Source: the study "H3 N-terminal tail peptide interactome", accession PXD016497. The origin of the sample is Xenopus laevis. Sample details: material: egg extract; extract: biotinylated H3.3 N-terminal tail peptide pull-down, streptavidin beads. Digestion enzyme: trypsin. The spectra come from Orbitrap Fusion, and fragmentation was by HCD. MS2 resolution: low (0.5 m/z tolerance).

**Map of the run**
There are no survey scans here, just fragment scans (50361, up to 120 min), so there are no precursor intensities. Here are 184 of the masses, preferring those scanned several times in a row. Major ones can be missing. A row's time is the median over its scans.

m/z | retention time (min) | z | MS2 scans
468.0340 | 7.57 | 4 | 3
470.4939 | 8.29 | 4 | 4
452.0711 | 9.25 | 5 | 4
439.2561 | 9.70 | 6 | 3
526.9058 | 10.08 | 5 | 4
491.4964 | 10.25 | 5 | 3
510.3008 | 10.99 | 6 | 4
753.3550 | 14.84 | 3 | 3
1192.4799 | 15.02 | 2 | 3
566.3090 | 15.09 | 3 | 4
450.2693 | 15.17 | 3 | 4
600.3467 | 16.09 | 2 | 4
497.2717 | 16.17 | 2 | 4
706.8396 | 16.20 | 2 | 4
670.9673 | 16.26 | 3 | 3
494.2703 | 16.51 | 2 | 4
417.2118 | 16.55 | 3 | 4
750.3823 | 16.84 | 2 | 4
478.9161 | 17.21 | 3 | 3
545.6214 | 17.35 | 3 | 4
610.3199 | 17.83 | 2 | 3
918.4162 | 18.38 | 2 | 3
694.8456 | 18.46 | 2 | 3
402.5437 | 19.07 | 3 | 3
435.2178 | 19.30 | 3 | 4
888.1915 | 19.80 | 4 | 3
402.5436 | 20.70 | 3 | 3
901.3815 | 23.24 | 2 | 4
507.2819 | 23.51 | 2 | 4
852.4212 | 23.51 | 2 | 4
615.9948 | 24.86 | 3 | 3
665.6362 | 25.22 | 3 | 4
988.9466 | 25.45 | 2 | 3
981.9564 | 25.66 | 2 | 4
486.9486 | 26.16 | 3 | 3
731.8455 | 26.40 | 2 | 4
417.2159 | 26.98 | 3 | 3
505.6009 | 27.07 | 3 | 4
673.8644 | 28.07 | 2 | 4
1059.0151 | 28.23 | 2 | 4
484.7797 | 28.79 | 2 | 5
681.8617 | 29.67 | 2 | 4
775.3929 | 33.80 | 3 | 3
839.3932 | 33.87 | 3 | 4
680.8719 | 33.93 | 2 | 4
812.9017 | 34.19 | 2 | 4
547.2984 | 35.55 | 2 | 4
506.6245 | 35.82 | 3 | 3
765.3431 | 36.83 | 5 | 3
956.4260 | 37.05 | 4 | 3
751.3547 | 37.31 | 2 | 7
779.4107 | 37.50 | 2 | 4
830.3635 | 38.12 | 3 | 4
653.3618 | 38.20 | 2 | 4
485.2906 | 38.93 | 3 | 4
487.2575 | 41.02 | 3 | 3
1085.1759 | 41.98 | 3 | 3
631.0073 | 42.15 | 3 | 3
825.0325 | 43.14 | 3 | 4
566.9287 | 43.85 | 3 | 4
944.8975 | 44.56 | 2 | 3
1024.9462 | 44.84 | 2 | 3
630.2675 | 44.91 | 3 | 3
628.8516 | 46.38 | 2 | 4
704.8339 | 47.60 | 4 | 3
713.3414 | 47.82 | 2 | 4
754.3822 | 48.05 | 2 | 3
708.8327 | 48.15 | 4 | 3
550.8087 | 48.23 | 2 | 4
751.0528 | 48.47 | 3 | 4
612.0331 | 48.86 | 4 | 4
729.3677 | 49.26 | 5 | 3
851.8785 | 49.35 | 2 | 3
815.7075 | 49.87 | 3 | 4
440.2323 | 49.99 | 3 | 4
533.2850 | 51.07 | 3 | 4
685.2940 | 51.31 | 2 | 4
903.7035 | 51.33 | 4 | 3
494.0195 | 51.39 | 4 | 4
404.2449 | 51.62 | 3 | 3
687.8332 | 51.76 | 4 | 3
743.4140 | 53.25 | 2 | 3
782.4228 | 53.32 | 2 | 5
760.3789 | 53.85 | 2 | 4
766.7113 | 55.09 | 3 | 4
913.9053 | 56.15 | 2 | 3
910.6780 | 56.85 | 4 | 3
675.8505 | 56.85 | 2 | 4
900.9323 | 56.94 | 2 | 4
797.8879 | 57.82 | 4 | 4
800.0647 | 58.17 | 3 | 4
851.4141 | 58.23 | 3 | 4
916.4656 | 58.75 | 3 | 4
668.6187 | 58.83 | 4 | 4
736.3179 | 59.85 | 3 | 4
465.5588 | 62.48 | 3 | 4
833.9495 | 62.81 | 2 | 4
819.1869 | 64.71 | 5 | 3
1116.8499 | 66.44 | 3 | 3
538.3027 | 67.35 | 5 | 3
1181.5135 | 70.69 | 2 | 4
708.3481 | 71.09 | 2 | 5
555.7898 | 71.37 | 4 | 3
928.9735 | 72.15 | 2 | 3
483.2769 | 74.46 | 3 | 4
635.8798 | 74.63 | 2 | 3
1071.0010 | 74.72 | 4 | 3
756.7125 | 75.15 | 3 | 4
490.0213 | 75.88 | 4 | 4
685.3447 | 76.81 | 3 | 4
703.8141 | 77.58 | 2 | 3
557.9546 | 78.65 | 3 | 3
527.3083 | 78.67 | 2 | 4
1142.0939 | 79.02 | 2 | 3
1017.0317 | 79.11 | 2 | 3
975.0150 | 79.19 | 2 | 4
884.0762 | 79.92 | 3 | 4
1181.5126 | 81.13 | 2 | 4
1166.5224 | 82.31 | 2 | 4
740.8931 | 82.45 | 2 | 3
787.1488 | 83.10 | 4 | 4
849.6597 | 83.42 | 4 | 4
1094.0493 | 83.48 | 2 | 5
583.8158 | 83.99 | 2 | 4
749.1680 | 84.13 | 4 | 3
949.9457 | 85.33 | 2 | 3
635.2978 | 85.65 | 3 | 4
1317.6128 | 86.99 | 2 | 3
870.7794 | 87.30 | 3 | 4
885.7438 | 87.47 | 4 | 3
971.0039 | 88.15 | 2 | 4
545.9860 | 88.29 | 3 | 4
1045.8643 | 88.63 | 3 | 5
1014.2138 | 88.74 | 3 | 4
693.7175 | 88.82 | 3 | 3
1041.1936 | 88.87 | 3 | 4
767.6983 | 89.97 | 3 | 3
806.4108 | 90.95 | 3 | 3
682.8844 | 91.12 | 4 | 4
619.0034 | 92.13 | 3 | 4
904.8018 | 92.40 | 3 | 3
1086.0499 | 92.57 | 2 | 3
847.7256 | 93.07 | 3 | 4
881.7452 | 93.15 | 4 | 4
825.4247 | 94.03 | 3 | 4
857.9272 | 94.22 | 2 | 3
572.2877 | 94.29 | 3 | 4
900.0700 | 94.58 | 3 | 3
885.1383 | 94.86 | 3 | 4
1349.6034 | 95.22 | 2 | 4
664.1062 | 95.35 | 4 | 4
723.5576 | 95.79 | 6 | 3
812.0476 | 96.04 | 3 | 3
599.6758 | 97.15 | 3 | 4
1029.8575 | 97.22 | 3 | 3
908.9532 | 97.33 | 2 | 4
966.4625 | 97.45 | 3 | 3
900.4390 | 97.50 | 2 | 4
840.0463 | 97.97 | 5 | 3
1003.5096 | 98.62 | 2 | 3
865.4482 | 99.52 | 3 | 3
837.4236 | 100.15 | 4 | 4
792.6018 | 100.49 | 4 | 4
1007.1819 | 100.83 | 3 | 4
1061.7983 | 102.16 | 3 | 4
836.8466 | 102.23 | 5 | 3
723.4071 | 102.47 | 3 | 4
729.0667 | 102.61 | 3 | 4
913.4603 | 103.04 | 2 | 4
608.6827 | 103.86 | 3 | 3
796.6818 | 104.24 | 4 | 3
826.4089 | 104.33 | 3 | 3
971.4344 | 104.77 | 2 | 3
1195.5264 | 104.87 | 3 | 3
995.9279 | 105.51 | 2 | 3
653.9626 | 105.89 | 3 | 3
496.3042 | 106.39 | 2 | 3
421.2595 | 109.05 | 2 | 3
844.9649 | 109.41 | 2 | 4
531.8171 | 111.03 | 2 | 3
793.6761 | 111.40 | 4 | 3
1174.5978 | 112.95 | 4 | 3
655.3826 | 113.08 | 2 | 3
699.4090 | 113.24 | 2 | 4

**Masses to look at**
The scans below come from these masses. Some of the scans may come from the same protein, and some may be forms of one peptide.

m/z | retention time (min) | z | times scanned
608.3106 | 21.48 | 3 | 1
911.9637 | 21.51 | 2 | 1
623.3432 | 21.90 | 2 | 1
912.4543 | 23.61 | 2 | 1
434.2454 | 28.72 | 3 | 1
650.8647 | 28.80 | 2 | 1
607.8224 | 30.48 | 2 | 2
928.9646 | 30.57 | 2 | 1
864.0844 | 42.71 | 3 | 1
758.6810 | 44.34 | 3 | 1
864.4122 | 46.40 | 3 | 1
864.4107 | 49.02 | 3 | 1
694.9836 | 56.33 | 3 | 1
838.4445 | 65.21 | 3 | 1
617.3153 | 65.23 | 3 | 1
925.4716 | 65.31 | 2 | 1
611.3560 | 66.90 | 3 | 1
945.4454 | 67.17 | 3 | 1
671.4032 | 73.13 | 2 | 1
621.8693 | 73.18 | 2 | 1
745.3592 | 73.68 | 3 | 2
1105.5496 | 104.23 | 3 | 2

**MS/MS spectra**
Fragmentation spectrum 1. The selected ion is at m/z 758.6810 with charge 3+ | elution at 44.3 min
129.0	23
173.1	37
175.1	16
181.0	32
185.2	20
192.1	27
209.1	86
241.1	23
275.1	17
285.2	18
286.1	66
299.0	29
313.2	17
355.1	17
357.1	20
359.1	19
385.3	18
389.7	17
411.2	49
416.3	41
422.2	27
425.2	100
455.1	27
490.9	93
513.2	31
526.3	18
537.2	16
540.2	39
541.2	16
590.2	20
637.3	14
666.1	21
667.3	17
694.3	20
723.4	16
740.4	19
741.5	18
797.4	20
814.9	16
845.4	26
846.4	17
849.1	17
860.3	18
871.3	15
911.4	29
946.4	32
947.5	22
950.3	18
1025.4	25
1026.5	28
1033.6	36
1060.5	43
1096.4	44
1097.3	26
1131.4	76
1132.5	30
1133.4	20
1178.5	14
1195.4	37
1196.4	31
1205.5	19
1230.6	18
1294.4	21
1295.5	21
What each peak is: 275.1 -> y2, 422.2 -> y3, 537.2 -> y4, 666.1 -> y5, 797.4 -> y6, 911.4 -> y7, 1025.4 -> y8, 513.2 -> y8++, 1096.4 -> y9, 1195.4 -> y10, 1294.4 -> y11, 1033.6 -> y18++, 209.1 -> b2, 411.2 -> b4, 313.2 -> b6++, 425.2 -> b8++, 490.9 -> b9++, 540.2 -> b10++, 1178.5 -> b11, 129.0 -> y1-H2O, 694.3 -> b7-H2O, 860.3 -> b16-H2O++, 181.0 -> a2, 1097.3 -> y9 iso1, 1196.4 -> y10 iso1
Best candidate: AHSDLTSHMVVANNMEDFQK 0.99
From: Bifunctional glutamate/proline--tRNA ligase (eprs1.L, A0A8J1KP01)

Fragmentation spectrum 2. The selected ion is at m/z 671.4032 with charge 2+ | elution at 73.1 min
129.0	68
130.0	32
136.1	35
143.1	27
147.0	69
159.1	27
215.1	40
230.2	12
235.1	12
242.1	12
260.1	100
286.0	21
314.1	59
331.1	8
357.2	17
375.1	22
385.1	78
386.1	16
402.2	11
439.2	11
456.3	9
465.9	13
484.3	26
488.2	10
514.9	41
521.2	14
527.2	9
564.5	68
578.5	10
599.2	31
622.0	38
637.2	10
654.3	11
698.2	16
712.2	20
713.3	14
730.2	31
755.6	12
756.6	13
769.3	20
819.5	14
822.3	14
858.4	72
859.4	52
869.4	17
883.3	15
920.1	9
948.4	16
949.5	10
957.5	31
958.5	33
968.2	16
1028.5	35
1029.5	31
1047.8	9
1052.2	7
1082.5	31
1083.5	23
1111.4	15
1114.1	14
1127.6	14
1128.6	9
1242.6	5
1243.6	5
What each peak is: 147.0 -> y1, 260.1 -> y2, 375.1 -> y3, 488.2 -> y4, 730.2 -> y6, 858.4 -> y7, 957.5 -> y8, 1028.5 -> y9, 514.9 -> y9++, 1127.6 -> y10, 564.5 -> y10++, 1242.6 -> y11, 622.0 -> y11++, 215.1 -> b2, 314.1 -> b3, 385.1 -> b4, 484.3 -> b5, 1082.5 -> b10, 129.0 -> y1-H2O, 242.1 -> y2-H2O, 286.0 -> a3, 386.1 -> b4 iso1, 1083.5 -> b10 iso1, 1128.6 -> y10 iso1, 1243.6 -> y11 iso1
Best candidate: VDVAVKELLDLK 0.99
From: Bifunctional glutamate/proline--tRNA ligase (eprs1.L, A0A8J1KP01)

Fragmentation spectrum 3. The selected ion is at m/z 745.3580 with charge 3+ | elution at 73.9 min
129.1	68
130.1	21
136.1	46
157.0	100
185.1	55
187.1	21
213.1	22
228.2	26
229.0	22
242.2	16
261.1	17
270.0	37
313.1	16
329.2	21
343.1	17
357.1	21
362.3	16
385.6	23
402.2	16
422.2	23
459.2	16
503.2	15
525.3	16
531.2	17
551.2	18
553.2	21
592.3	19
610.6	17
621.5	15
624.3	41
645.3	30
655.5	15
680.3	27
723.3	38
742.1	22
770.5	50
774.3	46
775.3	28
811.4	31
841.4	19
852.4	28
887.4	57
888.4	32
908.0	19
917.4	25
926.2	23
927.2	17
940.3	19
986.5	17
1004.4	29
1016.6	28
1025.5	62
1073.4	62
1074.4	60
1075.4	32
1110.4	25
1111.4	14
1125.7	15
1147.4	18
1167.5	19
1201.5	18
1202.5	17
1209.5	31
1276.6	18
What each peak is: 422.2 -> y3, 551.2 -> y4, 680.3 -> y5, 811.4 -> y6, 1110.4 -> y9, 1209.5 -> y10, 185.1 -> b2, 242.2 -> b3, 357.1 -> b4, 655.5 -> b13++, 129.1 -> y1-H2O, 1016.6 -> y18-H2O++, 157.0 -> a2, 329.2 -> a4, 1025.5 -> b10 or y18++, 1111.4 -> y9 iso1
Best candidate: ALGDLTSHMVVANNMEEFQK 0.99
From: a variant or close relative of Bifunctional glutamate/proline--tRNA ligase (eprs1.L, A0A8J1KP01)

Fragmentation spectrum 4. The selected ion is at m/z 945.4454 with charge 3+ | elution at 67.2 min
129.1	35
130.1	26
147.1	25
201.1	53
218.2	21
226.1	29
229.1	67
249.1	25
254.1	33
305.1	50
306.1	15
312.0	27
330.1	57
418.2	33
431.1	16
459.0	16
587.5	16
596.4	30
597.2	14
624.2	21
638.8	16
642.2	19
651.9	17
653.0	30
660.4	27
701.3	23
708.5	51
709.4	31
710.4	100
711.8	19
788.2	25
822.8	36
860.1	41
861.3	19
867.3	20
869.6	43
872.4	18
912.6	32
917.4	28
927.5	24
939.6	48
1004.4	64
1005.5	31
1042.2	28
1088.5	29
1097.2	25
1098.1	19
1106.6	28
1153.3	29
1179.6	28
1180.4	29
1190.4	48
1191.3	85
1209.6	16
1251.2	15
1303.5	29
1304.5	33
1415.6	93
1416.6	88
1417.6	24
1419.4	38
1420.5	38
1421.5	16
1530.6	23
What each peak is: 147.1 -> y1, 218.2 -> y2, 305.1 -> y3, 418.2 -> y4, 788.2 -> y7, 917.4 -> y8, 1004.4 -> y9, 1190.4 -> y10, 1415.6 -> y12, 708.5 -> y12++, 1530.6 -> y13, 1042.2 -> y18++, 1179.6 -> y20++, 1303.5 -> y22++, 869.6 -> y22+++, 912.6 -> y23+++, 229.1 -> b2, 330.1 -> b3, 624.2 -> b5, 867.3 -> b7, 1304.5 -> b11, 653.0 -> b11++, 710.4 -> b12++, 822.8 -> b14++, 1088.5 -> b18++, 129.1 -> y1-H2O, 312.0 -> b3-H2O, 701.3 -> b12-H2O++, 201.1 -> a2, 459.0 -> b4-H2O or y8++, 939.6 -> parent-H2O+++, 1005.5 -> y9 iso1, 1416.6 -> y12 iso1
Best candidate: VETFFKDDANHDPQWSEEQLISAK 0.99
From: Phosphoribosylaminoimidazole carboxylase (XELAEV_18005305mg, A0A974DX35)

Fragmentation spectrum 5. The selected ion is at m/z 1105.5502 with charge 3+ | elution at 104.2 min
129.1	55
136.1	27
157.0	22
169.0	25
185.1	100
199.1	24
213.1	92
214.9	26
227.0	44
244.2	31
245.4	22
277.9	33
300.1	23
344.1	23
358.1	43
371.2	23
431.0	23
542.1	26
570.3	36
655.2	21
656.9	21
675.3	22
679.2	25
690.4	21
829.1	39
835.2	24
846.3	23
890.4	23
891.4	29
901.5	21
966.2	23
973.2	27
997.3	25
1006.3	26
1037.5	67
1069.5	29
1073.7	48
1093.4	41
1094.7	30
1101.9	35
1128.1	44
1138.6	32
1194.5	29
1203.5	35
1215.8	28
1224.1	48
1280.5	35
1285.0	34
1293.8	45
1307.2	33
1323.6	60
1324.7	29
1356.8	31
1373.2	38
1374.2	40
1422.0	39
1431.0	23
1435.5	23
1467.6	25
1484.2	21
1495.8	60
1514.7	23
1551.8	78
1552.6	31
What each peak is: 277.9 -> y2, 891.4 -> y7, 1006.3 -> y8, 1093.4 -> y9, 1194.5 -> y10, 679.2 -> y11++, 973.2 -> y16++, 1037.5 -> y17++, 1280.5 -> y21++, 1323.6 -> y22++, 1373.2 -> y23++, 1431.0 -> y24++, 997.3 -> y25+++, 1551.8 -> y26++, 213.1 -> b2, 570.3 -> b5, 129.1 -> y1-H2O, 846.3 -> b15-H2O++, 1203.5 -> b21-H2O++, 185.1 -> a2, 542.1 -> a5, 136.1 -> imm Y
Best candidate: VILEDVSMLQIKPDQFTYTSDHFDTIMK 0.99
From: Bifunctional glutamate/proline--tRNA ligase (eprs1.L, A0A8J1KP01)

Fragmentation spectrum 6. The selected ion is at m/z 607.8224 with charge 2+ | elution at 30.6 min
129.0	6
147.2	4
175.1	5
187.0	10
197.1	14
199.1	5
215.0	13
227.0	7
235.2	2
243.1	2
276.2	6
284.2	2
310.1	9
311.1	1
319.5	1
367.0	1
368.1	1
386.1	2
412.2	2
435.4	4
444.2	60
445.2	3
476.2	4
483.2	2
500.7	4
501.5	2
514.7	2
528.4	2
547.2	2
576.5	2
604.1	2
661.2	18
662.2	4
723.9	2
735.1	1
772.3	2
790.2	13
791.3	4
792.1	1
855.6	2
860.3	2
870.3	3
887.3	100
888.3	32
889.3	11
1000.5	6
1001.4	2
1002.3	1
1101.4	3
What each peak is: 175.1 -> y1, 276.2 -> y2, 476.2 -> y4, 604.1 -> y5, 661.2 -> y6, 790.2 -> y7, 887.3 -> y8, 444.2 -> y8++, 1000.5 -> y9, 500.7 -> y9++, 1101.4 -> y10, 215.0 -> b2, 870.3 -> y8-NH3, 197.1 -> b2-H2O, 310.1 -> b3-H2O, 187.0 -> a2, 662.2 -> y6 iso1, 791.3 -> y7 iso1, 888.3 -> y8 iso1, 1001.4 -> y9 iso1
Best candidate: LTIPEGQAETR 0.99
From: a variant or close relative of Bifunctional glutamate/proline--tRNA ligase (eprs1.L, A0A8J1KP01)

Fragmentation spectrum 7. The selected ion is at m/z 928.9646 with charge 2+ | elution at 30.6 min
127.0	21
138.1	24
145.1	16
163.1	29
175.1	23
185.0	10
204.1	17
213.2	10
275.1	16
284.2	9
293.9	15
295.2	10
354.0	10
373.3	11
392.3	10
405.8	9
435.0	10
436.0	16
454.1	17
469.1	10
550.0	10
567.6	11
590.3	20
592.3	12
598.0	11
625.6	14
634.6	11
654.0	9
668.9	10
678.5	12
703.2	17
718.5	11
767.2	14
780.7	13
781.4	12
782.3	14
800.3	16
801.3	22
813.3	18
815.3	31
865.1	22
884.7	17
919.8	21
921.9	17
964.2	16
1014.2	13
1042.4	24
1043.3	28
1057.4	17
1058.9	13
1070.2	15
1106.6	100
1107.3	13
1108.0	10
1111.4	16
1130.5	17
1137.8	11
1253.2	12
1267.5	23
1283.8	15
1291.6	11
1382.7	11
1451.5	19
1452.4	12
What each peak is: 275.1 -> y3, 590.3 -> y6, 815.3 -> y9, 1057.4 -> y11, 800.3 -> b7, 1042.4 -> b9, 1267.5 -> b12, 1451.5 -> b14, 782.3 -> b7-H2O, 919.8 -> parent-H2O++, 1452.4 -> b14 iso1
Best candidate: ITARDQDLEPGAPSMGAK 0.90
From: a variant or close relative of Bifunctional glutamate/proline--tRNA ligase (eprs1.L, A0A8J1KP01)

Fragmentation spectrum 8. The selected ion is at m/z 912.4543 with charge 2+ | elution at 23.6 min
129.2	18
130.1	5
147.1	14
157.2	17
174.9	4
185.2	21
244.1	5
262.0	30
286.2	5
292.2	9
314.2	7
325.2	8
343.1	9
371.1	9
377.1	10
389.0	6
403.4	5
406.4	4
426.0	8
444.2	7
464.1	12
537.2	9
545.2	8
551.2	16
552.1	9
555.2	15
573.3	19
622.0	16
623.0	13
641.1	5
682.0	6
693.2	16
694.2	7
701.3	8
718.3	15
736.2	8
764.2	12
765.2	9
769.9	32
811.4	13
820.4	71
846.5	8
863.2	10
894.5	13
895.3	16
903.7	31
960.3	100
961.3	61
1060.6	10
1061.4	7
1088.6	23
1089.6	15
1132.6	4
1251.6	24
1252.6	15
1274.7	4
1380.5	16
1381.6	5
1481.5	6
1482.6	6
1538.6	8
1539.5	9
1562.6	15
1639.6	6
What each peak is: 147.1 -> y1, 262.0 -> y2, 377.1 -> y3, 464.1 -> y4, 551.2 -> y5, 622.0 -> y6, 693.2 -> y7, 764.2 -> y8, 863.2 -> y9, 960.3 -> y10, 1088.6 -> y11, 1251.6 -> y12, 1380.5 -> y13, 1481.5 -> y14, 1538.6 -> y15, 769.9 -> y15++, 1639.6 -> y16, 820.4 -> y16++, 185.2 -> b2, 286.2 -> b3, 343.1 -> b4, 444.2 -> b5, 573.3 -> b6, 736.2 -> b7, 1060.6 -> b10, 1562.6 -> b16, 129.2 -> y1-H2O, 244.1 -> y2-H2O, 682.0 -> y13-H2O++, 811.4 -> y16-H2O++, 325.2 -> b4-H2O, 426.0 -> b5-H2O, 555.2 -> b6-H2O, 718.3 -> b7-H2O, 157.2 -> a2, 545.2 -> a6, 903.7 -> parent-H2O++, 694.2 -> y7 iso1, 1061.4 -> b10 iso1, 1089.6 -> y11 iso1, 1252.6 -> y12 iso1, 1381.6 -> y13 iso1, 1482.6 -> y14 iso1, 1539.5 -> y15 iso1
Best candidate: ALTGTEYKPVAAASSDDK 0.99
From: Bifunctional glutamate/proline--tRNA ligase (eprs1.L, A0A8J1KP01)

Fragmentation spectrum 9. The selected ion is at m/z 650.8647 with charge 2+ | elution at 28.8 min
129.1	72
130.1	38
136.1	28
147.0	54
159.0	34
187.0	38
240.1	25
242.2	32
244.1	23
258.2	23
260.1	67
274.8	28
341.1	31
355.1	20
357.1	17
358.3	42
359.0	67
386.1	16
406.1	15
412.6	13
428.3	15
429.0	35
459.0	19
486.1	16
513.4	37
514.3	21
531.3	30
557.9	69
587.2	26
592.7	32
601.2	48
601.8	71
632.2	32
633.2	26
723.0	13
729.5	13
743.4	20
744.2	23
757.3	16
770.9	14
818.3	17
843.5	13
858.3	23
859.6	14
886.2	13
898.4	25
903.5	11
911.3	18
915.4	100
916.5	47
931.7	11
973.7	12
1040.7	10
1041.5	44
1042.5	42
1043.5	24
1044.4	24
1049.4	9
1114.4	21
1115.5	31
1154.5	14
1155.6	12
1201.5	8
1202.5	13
What each peak is: 147.0 -> y1, 260.1 -> y2, 531.3 -> y4, 743.4 -> y6, 858.3 -> y7, 915.4 -> y8, 1043.5 -> y9, 557.9 -> y10++, 1201.5 -> y11, 601.8 -> y11++, 187.0 -> b2, 258.2 -> b3, 386.1 -> b4, 1041.5 -> b10, 1154.5 -> b11, 129.1 -> y1-H2O, 242.2 -> y2-H2O, 357.1 -> y3-H2O, 240.1 -> b3-H2O, 159.0 -> a2, 898.4 -> y8-NH3 or a9, 916.5 -> y8 iso1, 1155.6 -> b11 iso1
Best candidate: VSAQGDLVRDLK 0.99
From: Bifunctional glutamate/proline--tRNA ligase (eprs1.L, A0A8J1KP01)

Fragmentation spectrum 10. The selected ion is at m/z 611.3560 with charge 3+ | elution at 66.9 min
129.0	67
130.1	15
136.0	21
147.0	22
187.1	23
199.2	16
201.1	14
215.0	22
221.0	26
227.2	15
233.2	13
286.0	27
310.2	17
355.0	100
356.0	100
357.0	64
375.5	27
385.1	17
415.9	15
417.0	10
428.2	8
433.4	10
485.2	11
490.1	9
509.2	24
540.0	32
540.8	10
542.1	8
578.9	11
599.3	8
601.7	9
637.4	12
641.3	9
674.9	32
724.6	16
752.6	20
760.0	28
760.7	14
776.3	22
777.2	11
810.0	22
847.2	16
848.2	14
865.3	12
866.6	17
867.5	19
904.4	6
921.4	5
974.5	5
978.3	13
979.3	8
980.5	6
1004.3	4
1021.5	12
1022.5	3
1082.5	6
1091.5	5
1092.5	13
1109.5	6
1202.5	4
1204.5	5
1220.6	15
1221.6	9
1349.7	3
Compared with scan 2, this peptide measures about 490.25 Da heavier. Shared peaks include that scan's b2, b4, b10 and y1. Moved by the same mass, divided by the ion's charge: that scan's y3 to 865.3 (y7 here), y6 to 1220.6 (y10 here), y9++ to 760.0 (y13++ here), y10++ to 810.0 (y14++ here).
What each peak is: 147.0 -> y1, 310.2 -> y2, 509.2 -> y4, 637.4 -> y5, 865.3 -> y7, 433.4 -> y7++, 490.1 -> y8++, 1091.5 -> y9, 1220.6 -> y10, 674.9 -> y11++, 724.6 -> y12++, 760.0 -> y13++, 810.0 -> y14++, 540.0 -> y14+++, 215.0 -> b2, 385.1 -> b4, 428.2 -> b8++, 1082.5 -> b10, 542.1 -> b10++, 129.0 -> y1-H2O, 601.7 -> y10-H2O++, 187.1 -> a2, 286.0 -> a3, 136.0 -> imm Y, 1221.6 -> y10 iso1
Best candidate: VDVAVKELLDLKAQYK 0.99
From: Bifunctional glutamate/proline--tRNA ligase (eprs1.L, A0A8J1KP01)

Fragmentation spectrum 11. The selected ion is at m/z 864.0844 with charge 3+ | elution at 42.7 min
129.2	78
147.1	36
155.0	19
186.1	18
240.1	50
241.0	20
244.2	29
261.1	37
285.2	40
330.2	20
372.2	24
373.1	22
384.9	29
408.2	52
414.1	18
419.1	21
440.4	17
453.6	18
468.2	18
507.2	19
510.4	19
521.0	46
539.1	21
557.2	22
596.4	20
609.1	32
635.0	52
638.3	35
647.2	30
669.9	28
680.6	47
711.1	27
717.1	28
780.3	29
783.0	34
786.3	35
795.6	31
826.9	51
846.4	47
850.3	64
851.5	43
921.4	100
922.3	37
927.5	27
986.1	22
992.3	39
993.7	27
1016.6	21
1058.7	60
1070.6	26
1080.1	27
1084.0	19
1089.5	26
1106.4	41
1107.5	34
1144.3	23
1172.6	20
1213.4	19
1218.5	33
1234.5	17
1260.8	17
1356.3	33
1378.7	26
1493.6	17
What each peak is: 147.1 -> y1, 261.1 -> y2, 408.2 -> y3, 521.0 -> y4, 850.3 -> y7, 921.4 -> y8, 992.3 -> y9, 1106.4 -> y10, 1234.5 -> y11, 1378.7 -> y13, 285.2 -> b3, 414.1 -> b4, 635.0 -> b13++, 1080.1 -> y21-H2O++, 155.0 -> b2-NH3, 780.3 -> b8-NH3, 669.9 -> b14-H2O++, 1089.5 -> y21++ or y10-NH3, 922.3 -> y8 iso1, 1107.5 -> y10 iso1
Best candidate: GNLEKPASTEANGSQNAAAEELFNK 0.99
From: a variant or close relative of Bifunctional glutamate/proline--tRNA ligase (eprs1.L, A0A8J1KP01)

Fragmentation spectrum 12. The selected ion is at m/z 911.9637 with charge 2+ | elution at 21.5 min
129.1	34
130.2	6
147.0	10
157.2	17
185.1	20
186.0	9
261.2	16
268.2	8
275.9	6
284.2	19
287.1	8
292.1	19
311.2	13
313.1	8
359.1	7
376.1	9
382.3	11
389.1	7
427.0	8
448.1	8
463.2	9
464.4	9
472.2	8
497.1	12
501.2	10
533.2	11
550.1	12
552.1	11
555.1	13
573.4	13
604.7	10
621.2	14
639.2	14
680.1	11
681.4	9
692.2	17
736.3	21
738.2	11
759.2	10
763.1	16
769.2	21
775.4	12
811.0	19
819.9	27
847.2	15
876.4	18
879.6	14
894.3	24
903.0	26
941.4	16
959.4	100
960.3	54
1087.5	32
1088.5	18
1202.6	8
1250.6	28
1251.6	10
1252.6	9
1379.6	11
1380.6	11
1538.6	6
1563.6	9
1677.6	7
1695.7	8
What each peak is: 147.0 -> y1, 261.2 -> y2, 376.1 -> y3, 463.2 -> y4, 550.1 -> y5, 621.2 -> y6, 692.2 -> y7, 959.4 -> y10, 1087.5 -> y11, 1250.6 -> y12, 1379.6 -> y13, 769.2 -> y15++, 819.9 -> y16++, 876.4 -> y17++, 185.1 -> b2, 736.3 -> b7, 1202.6 -> b12, 129.1 -> y1-H2O, 359.1 -> y3-NH3, 533.2 -> y5-NH3, 941.4 -> y10-H2O, 268.2 -> b3-H2O, 555.1 -> b6-H2O, 847.2 -> b8-NH3, 157.2 -> a2, 903.0 -> parent-H2O++, 960.3 -> y10 iso1, 1088.5 -> y11 iso1, 1251.6 -> y12 iso1, 1380.6 -> y13 iso1
Best candidate: ALTGTEYKPVAAASSDNK 0.99
From: a variant or close relative of Bifunctional glutamate/proline--tRNA ligase (eprs1.L, A0A8J1KP01)

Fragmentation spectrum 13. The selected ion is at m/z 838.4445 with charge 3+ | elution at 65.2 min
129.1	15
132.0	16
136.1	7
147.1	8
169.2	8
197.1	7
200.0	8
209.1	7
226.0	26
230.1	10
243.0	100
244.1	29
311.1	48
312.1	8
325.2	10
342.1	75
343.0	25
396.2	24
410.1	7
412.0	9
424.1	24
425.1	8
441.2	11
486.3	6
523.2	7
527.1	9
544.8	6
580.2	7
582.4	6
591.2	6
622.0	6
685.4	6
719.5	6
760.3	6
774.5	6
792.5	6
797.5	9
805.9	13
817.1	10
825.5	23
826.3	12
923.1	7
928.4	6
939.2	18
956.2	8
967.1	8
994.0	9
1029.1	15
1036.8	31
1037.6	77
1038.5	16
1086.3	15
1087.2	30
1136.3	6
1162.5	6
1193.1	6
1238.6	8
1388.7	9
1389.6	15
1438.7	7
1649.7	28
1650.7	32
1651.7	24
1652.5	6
What each peak is: 147.1 -> y1, 244.1 -> y2, 580.2 -> y5, 527.1 -> y9++, 1238.6 -> y11, 719.5 -> y13++, 1649.7 -> y15, 825.5 -> y15++, 939.2 -> y17++, 1036.8 -> y19++, 1086.3 -> y20++, 1136.3 -> y21++, 243.0 -> b2, 342.1 -> b3, 441.2 -> b4, 129.1 -> y1-H2O, 325.2 -> b3-NH3, 424.1 -> b4-NH3, 994.0 -> b19-H2O++, 226.0 -> b2-NH3 or y2-H2O, 425.1 -> b4-NH3 iso1, 1650.7 -> y15 iso1
Best candidate: NQVVPVNIPDAQEGMLEVAKHPK 0.98
From: a variant or close relative of Bifunctional glutamate/proline--tRNA ligase (eprs1.L, A0A8J1KP01)

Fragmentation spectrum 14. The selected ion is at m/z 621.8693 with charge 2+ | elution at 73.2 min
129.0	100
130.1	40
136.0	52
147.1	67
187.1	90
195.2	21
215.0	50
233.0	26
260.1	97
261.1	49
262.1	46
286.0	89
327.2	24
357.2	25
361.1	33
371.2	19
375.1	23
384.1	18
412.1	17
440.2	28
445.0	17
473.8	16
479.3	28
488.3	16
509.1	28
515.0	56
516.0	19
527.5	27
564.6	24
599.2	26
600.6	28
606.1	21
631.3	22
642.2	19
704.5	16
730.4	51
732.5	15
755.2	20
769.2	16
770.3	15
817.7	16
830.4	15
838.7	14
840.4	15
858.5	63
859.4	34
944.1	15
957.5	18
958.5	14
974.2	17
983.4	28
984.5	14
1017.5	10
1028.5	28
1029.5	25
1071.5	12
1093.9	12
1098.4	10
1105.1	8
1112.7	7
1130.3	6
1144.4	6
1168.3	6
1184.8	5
Compared with scan 2, the neutral mass is about 99.07 Da lighter. Recurring here: scan 2's y2, y3, y4, y6, y7, y8, y9 and y9++. Shifted by that mass: scan 2's b3 to 215.0 (b2 here), b4 to 286.0 (b3 here), b10 to 983.4 (b9 here).
What each peak is: 147.1 -> y1, 260.1 -> y2, 375.1 -> y3, 488.3 -> y4, 730.4 -> y6, 858.5 -> y7, 957.5 -> y8, 479.3 -> y8++, 1028.5 -> y9, 515.0 -> y9++, 215.0 -> b2, 286.0 -> b3, 642.2 -> b6, 983.4 -> b9, 129.0 -> y1-H2O, 187.1 -> a2, 840.4 -> y7-H2O or a8, 859.4 -> y7 iso1, 984.5 -> b9 iso1
Best candidate: DVAVKELLDLK 0.99
From: Bifunctional glutamate/proline--tRNA ligase (eprs1.L, A0A8J1KP01)

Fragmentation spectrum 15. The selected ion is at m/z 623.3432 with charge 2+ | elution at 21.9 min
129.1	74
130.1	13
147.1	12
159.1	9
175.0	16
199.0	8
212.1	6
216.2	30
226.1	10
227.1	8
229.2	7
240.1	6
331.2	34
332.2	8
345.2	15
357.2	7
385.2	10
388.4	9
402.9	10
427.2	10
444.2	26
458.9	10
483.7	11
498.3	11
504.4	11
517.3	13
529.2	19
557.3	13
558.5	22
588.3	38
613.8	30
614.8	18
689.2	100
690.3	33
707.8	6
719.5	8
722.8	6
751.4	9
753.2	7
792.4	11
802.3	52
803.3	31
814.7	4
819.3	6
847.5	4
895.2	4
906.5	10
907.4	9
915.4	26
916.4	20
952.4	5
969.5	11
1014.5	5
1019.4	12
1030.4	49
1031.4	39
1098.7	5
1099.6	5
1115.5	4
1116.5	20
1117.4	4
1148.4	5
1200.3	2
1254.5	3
What each peak is: 175.0 -> y1, 345.2 -> y3, 517.3 -> y5, 588.3 -> y6, 689.2 -> y7, 802.3 -> y8, 915.4 -> y9, 1030.4 -> y10, 216.2 -> b2, 331.2 -> b3, 444.2 -> b4, 557.3 -> b5, 199.0 -> b2-NH3, 427.2 -> b4-NH3, 529.2 -> a5, 613.8 -> parent-H2O++, 690.3 -> y7 iso1, 803.3 -> y8 iso1, 1031.4 -> y10 iso1
Best candidate: SKDLITAGDAVR 0.98
From: Phosphoribosylaminoimidazole carboxylase (XELAEV_18005305mg, A0A974DX35)

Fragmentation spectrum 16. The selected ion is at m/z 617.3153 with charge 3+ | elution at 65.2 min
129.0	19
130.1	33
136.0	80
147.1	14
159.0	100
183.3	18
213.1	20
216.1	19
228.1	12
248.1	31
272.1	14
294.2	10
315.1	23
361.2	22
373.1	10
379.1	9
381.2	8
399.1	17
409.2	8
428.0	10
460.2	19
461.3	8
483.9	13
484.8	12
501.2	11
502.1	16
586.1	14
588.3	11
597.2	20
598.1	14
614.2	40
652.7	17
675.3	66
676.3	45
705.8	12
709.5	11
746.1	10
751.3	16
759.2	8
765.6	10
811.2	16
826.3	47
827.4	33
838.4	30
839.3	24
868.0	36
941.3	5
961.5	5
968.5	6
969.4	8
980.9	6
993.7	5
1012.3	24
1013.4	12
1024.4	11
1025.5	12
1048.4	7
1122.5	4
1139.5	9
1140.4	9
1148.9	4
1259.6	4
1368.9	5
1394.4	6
What each peak is: 147.1 -> y1, 248.1 -> y2, 361.2 -> y3, 460.2 -> y4, 588.3 -> y5, 675.3 -> y6, 838.4 -> y7, 1024.4 -> y8, 1139.5 -> y9, 501.2 -> b4, 614.2 -> b5, 826.3 -> b7, 1012.3 -> b8, 129.0 -> y1-H2O, 1122.5 -> y9-NH3, 597.2 -> b5-NH3, 136.0 -> imm Y, 159.0 -> imm W, 461.3 -> y4 iso1, 1013.4 -> b8 iso1
Best candidate: KEENLPDWYSQVITK 0.99
From: Bifunctional glutamate/proline--tRNA ligase (eprs1.L, A0A8J1KP01)

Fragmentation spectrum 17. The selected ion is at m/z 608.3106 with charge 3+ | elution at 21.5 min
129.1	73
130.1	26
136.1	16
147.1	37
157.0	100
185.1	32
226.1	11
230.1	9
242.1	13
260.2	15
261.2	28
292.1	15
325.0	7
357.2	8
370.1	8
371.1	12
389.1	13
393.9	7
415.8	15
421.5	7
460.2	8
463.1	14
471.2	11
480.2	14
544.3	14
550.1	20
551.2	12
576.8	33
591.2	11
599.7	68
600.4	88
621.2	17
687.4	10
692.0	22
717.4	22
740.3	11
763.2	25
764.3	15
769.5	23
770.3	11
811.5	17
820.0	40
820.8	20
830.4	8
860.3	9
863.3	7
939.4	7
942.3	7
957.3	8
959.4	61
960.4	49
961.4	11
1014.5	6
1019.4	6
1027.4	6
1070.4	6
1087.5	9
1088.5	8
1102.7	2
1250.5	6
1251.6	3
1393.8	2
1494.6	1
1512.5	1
The same neutral mass as scan 12, at another charge and at about the same time. The peaks in common include scan 12's y4, y5, y6, y10, y11, y12, y15++ and y16++.
What each peak is: 147.1 -> y1, 261.2 -> y2, 463.1 -> y4, 550.1 -> y5, 621.2 -> y6, 763.2 -> y8, 959.4 -> y10, 480.2 -> y10++, 1087.5 -> y11, 544.3 -> y11++, 1250.5 -> y12, 769.5 -> y15++, 820.0 -> y16++, 185.1 -> b2, 129.1 -> y1-H2O, 942.3 -> y10-NH3, 471.2 -> y10-H2O++, 1070.4 -> y11-NH3, 325.0 -> b4-H2O, 157.0 -> a2, 136.1 -> imm Y, 764.3 -> y8 iso1, 1088.5 -> y11 iso1, 1251.6 -> y12 iso1
Best candidate: ALTGTEYKPVAAASSDNK 0.99
From: a variant or close relative of Bifunctional glutamate/proline--tRNA ligase (eprs1.L, A0A8J1KP01)

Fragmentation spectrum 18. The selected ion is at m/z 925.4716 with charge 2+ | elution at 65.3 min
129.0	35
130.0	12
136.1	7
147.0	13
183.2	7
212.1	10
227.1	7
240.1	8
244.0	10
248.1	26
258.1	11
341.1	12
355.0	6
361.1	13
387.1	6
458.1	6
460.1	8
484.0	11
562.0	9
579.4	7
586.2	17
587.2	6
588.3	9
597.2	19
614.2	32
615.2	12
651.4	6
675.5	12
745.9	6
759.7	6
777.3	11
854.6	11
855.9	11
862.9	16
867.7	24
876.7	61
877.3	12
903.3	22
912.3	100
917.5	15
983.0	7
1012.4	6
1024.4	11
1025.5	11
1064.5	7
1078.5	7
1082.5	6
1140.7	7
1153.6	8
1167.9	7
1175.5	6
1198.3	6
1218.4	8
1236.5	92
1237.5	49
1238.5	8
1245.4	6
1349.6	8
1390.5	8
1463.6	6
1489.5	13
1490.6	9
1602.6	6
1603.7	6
Same neutral mass as scan 16, at another charge and at about the same time. Recurring here: that scan's b5, b8, y1, y2, y3, y4, y5 and y8.
What each peak is: 147.0 -> y1, 248.1 -> y2, 361.1 -> y3, 460.1 -> y4, 588.3 -> y5, 1024.4 -> y8, 1236.5 -> y10, 1349.6 -> y11, 1463.6 -> y12, 258.1 -> b2, 387.1 -> b3, 614.2 -> b5, 1012.4 -> b8, 1175.5 -> b9, 1390.5 -> b11, 1489.5 -> b12, 1602.6 -> b13, 129.0 -> y1-H2O, 1218.4 -> y10-H2O, 240.1 -> b2-H2O, 484.0 -> b4-NH3, 597.2 -> b5-NH3, 1245.4 -> b10-NH3, 586.2 -> a5, 675.5 -> y6 or y11++, 136.1 -> imm Y, 615.2 -> b5 iso1, 1237.5 -> y10 iso1, 1490.6 -> b12 iso1, 1603.7 -> b13 iso1
Best candidate: KEENLPDWYSQVITK 0.99
From: Bifunctional glutamate/proline--tRNA ligase (eprs1.L, A0A8J1KP01)

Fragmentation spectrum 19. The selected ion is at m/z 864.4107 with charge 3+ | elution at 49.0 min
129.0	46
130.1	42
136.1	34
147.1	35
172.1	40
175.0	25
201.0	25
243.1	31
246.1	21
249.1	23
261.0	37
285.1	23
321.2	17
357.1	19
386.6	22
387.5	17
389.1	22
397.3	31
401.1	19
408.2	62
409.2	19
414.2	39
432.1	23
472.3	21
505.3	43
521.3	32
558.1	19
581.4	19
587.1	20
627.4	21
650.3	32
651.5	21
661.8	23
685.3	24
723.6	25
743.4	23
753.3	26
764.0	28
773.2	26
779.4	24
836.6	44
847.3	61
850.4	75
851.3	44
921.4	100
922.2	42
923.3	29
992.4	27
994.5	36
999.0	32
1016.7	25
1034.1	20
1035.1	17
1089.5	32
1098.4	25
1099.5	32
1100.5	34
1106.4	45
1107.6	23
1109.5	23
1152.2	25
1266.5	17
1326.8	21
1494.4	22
Against scan 11, the neutral mass is about 0.98 Da heavier. The peaks in common include that scan's y1, y2, y3, y4, y7, y8, y9 and y10.
What each peak is: 147.1 -> y1, 261.0 -> y2, 408.2 -> y3, 521.3 -> y4, 650.3 -> y5, 779.4 -> y6, 850.4 -> y7, 921.4 -> y8, 992.4 -> y9, 1106.4 -> y10, 847.3 -> y16++, 1089.5 -> y21++, 172.1 -> b2, 285.1 -> b3, 414.2 -> b4, 1098.4 -> b11, 743.4 -> b15++, 129.0 -> y1-H2O, 243.1 -> y2-H2O, 1016.7 -> y20-H2O++, 409.2 -> y3 iso1, 851.3 -> y7 iso1, 922.2 -> y8 iso1, 1107.6 -> y10 iso1
Best candidate: GNLEKPASTEAN(+0.98)GSQNAAAEELFNK 0.70; or GNLEKPASTEANGSQ(+0.98)NAAAEELFNK 0.20; or GNLEKPASTEANGSQN(+0.98)AAAEELFNK 0.05
From: a variant or close relative of Bifunctional glutamate/proline--tRNA ligase (eprs1.L, A0A8J1KP01)

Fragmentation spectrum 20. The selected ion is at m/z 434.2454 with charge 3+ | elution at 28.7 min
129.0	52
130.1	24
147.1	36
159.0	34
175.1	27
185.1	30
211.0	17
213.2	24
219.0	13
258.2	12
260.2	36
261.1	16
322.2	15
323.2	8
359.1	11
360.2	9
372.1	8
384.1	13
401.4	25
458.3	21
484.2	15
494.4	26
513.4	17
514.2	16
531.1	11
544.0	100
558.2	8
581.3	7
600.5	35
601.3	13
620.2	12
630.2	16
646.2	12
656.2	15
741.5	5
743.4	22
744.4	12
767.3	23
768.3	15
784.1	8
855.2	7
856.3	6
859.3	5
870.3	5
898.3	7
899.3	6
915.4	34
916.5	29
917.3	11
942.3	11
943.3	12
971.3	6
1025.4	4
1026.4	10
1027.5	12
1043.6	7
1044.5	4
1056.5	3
Same neutral mass as scan 9, in a different charge state and at about the same time. The peaks in common include scan 9's b3, y1, y2, y6, y8 and y9.
What each peak is: 147.1 -> y1, 260.2 -> y2, 630.2 -> y5, 743.4 -> y6, 372.1 -> y6++, 915.4 -> y8, 458.3 -> y8++, 1043.6 -> y9, 401.4 -> y11+++, 258.2 -> b3, 558.2 -> b6, 129.0 -> y1-H2O, 159.0 -> a2, 744.4 -> y6 iso1, 1044.5 -> y9 iso1
Best candidate: VSAQGDLVRDLK 0.99
From: Bifunctional glutamate/proline--tRNA ligase (eprs1.L, A0A8J1KP01)

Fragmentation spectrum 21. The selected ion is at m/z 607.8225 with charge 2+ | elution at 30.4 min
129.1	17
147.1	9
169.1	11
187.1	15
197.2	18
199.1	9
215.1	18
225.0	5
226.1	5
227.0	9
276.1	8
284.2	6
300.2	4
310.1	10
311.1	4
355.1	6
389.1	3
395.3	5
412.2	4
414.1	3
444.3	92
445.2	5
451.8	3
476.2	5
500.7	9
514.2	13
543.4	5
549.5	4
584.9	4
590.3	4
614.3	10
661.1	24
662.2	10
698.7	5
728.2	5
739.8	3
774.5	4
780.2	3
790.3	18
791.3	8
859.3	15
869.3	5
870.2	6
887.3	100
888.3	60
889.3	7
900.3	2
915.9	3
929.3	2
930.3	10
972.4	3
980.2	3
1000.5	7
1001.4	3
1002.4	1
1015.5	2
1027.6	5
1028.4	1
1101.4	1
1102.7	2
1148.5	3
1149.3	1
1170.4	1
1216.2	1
The same precursor as scan 6 and at about the same time. The peaks in common include scan 6's y2, y4, y6, y7, y8, y8++, y9 and y9++.
What each peak is: 276.1 -> y2, 476.2 -> y4, 661.1 -> y6, 790.3 -> y7, 887.3 -> y8, 444.3 -> y8++, 1000.5 -> y9, 500.7 -> y9++, 215.1 -> b2, 869.3 -> y8-H2O, 870.2 -> y8-NH3, 197.2 -> b2-H2O, 310.1 -> b3-H2O, 187.1 -> a2, 300.2 -> a3, 662.2 -> y6 iso1, 791.3 -> y7 iso1, 888.3 -> y8 iso1, 1001.4 -> y9 iso1
Best candidate: LTIPEGQAETR 0.99
From: a variant or close relative of Bifunctional glutamate/proline--tRNA ligase (eprs1.L, A0A8J1KP01)

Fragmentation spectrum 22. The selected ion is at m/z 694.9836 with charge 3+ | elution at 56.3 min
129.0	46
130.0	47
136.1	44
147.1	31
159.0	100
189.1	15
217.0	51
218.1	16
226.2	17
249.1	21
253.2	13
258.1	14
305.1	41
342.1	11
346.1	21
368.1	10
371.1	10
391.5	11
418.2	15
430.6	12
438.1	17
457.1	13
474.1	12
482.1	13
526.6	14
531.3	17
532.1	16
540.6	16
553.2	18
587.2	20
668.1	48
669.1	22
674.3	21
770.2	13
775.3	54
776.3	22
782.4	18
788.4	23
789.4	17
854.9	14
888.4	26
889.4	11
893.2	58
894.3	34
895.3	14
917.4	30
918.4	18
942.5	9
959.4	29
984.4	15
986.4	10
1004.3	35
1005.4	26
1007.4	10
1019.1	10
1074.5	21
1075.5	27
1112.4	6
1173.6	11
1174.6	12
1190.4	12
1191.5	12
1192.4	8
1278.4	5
Compared with scan 4, this peptide measures about 751.39 Da lighter. Recurring here: scan 4's y1, y3, y4, y7, y8, y9 and y10. Shifted by that mass: scan 4's b11 to 553.2 (b5 here).
What each peak is: 147.1 -> y1, 305.1 -> y3, 418.2 -> y4, 531.3 -> y5, 788.4 -> y7, 917.4 -> y8, 1004.3 -> y9, 1190.4 -> y10, 984.4 -> y17++, 553.2 -> b5, 668.1 -> b6, 893.2 -> b8, 540.6 -> b9++, 129.0 -> y1-H2O, 130.0 -> y1-NH3, 1278.4 -> b11-NH3, 159.0 -> imm W, 669.1 -> b6 iso1, 894.3 -> b8 iso1, 918.4 -> y8 iso1, 1005.4 -> y9 iso1
Best candidate: DDANHDPQWSEEQLISAK 0.99
From: Phosphoribosylaminoimidazole carboxylase (XELAEV_18005305mg, A0A974DX35)

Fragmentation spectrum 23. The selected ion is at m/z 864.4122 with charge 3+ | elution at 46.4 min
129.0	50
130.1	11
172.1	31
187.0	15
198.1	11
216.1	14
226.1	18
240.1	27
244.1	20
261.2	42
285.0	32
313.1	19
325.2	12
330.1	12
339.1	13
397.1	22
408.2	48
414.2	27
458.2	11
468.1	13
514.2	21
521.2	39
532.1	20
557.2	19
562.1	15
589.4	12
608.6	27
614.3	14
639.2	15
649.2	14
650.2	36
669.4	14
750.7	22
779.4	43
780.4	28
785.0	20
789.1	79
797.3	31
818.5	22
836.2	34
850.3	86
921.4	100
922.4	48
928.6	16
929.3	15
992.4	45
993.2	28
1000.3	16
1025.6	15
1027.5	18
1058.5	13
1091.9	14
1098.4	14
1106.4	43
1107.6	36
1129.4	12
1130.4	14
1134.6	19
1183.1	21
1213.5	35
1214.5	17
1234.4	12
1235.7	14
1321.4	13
Relative to scan 11, the neutral mass is about 0.98 Da heavier. The peaks in common include scan 11's y2, y3, y4, y7, y8, y9, y10 and y11.
What each peak is: 261.2 -> y2, 408.2 -> y3, 521.2 -> y4, 650.2 -> y5, 779.4 -> y6, 850.3 -> y7, 921.4 -> y8, 992.4 -> y9, 1106.4 -> y10, 1234.4 -> y11, 1321.4 -> y12, 1025.6 -> y20++, 172.1 -> b2, 285.0 -> b3, 414.2 -> b4, 639.2 -> b6, 797.3 -> b8, 1098.4 -> b11, 1213.5 -> b12, 836.2 -> b17++, 129.0 -> y1-H2O, 244.1 -> y2-NH3, 397.1 -> b4-NH3, 514.2 -> b10++ or a5, 780.4 -> y6 iso1, 922.4 -> y8 iso1, 993.2 -> y9 iso1, 1107.6 -> y10 iso1, 1214.5 -> b12 iso1
Best candidate: GNLEKPASTEAN(+0.98)GSQNAAAEELFNK 0.85; or GNLEKPASTEANGSQN(+0.98)AAAEELFNK 0.05
From: a variant or close relative of Bifunctional glutamate/proline--tRNA ligase (eprs1.L, A0A8J1KP01)

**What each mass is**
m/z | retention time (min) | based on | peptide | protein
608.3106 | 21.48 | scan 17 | ALTGTEYKPVAAASSDNK | a variant or close relative of eprs1.L
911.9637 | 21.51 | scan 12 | ALTGTEYKPVAAASSDNK | a variant or close relative of eprs1.L
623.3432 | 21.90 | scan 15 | SKDLITAGDAVR | Phosphoribosylaminoimidazole carboxylase (A0A974DX35)
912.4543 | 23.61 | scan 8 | ALTGTEYKPVAAASSDDK | eprs1.L
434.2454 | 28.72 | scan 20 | VSAQGDLVRDLK | eprs1.L
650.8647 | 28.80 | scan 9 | VSAQGDLVRDLK | eprs1.L
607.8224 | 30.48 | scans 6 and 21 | LTIPEGQAETR | a variant or close relative of eprs1.L
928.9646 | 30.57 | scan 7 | ITARDQDLEPGAPSMGAK | a variant or close relative of eprs1.L
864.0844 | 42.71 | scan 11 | GNLEKPASTEANGSQNAAAEELFNK | a variant or close relative of eprs1.L
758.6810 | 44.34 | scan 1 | AHSDLTSHMVVANNMEDFQK | eprs1.L
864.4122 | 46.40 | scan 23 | GNLEKPASTEAN(+0.98)GSQNAAAEELFNK (site uncertain) | a variant or close relative of eprs1.L
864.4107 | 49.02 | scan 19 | GNLEKPASTEAN(+0.98)GSQNAAAEELFNK (site uncertain) | a variant or close relative of eprs1.L
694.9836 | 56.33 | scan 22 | DDANHDPQWSEEQLISAK | Phosphoribosylaminoimidazole carboxylase (A0A974DX35)
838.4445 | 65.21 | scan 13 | NQVVPVNIPDAQEGMLEVAKHPK | a variant or close relative of eprs1.L
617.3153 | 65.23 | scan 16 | KEENLPDWYSQVITK | eprs1.L
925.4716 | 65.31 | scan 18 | KEENLPDWYSQVITK | eprs1.L
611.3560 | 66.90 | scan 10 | VDVAVKELLDLKAQYK | eprs1.L
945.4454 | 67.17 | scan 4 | VETFFKDDANHDPQWSEEQLISAK | Phosphoribosylaminoimidazole carboxylase (A0A974DX35)
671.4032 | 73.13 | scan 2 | VDVAVKELLDLK | eprs1.L
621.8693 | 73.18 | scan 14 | DVAVKELLDLK | eprs1.L
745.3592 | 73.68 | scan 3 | ALGDLTSHMVVANNMEEFQK | a variant or close relative of eprs1.L
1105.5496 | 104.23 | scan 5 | VILEDVSMLQIKPDQFTYTSDHFDTIMK | eprs1.L

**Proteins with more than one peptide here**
- Scans 1, 2, 3, 5, 6, 7, 8, 9, 10, 11, 12, 13, 14, 16, 17, 18, 19, 20, 21 and 23: 14 peptides of Bifunctional glutamate/proline--tRNA ligase (eprs1.L, A0A8J1KP01) or of its close relatives.
- Scans 4, 15 and 22: 3 peptides of Phosphoribosylaminoimidazole carboxylase (XELAEV_18005305mg, A0A974DX35). These scans cover residues 593-604 and 684-707 of its 983 residues.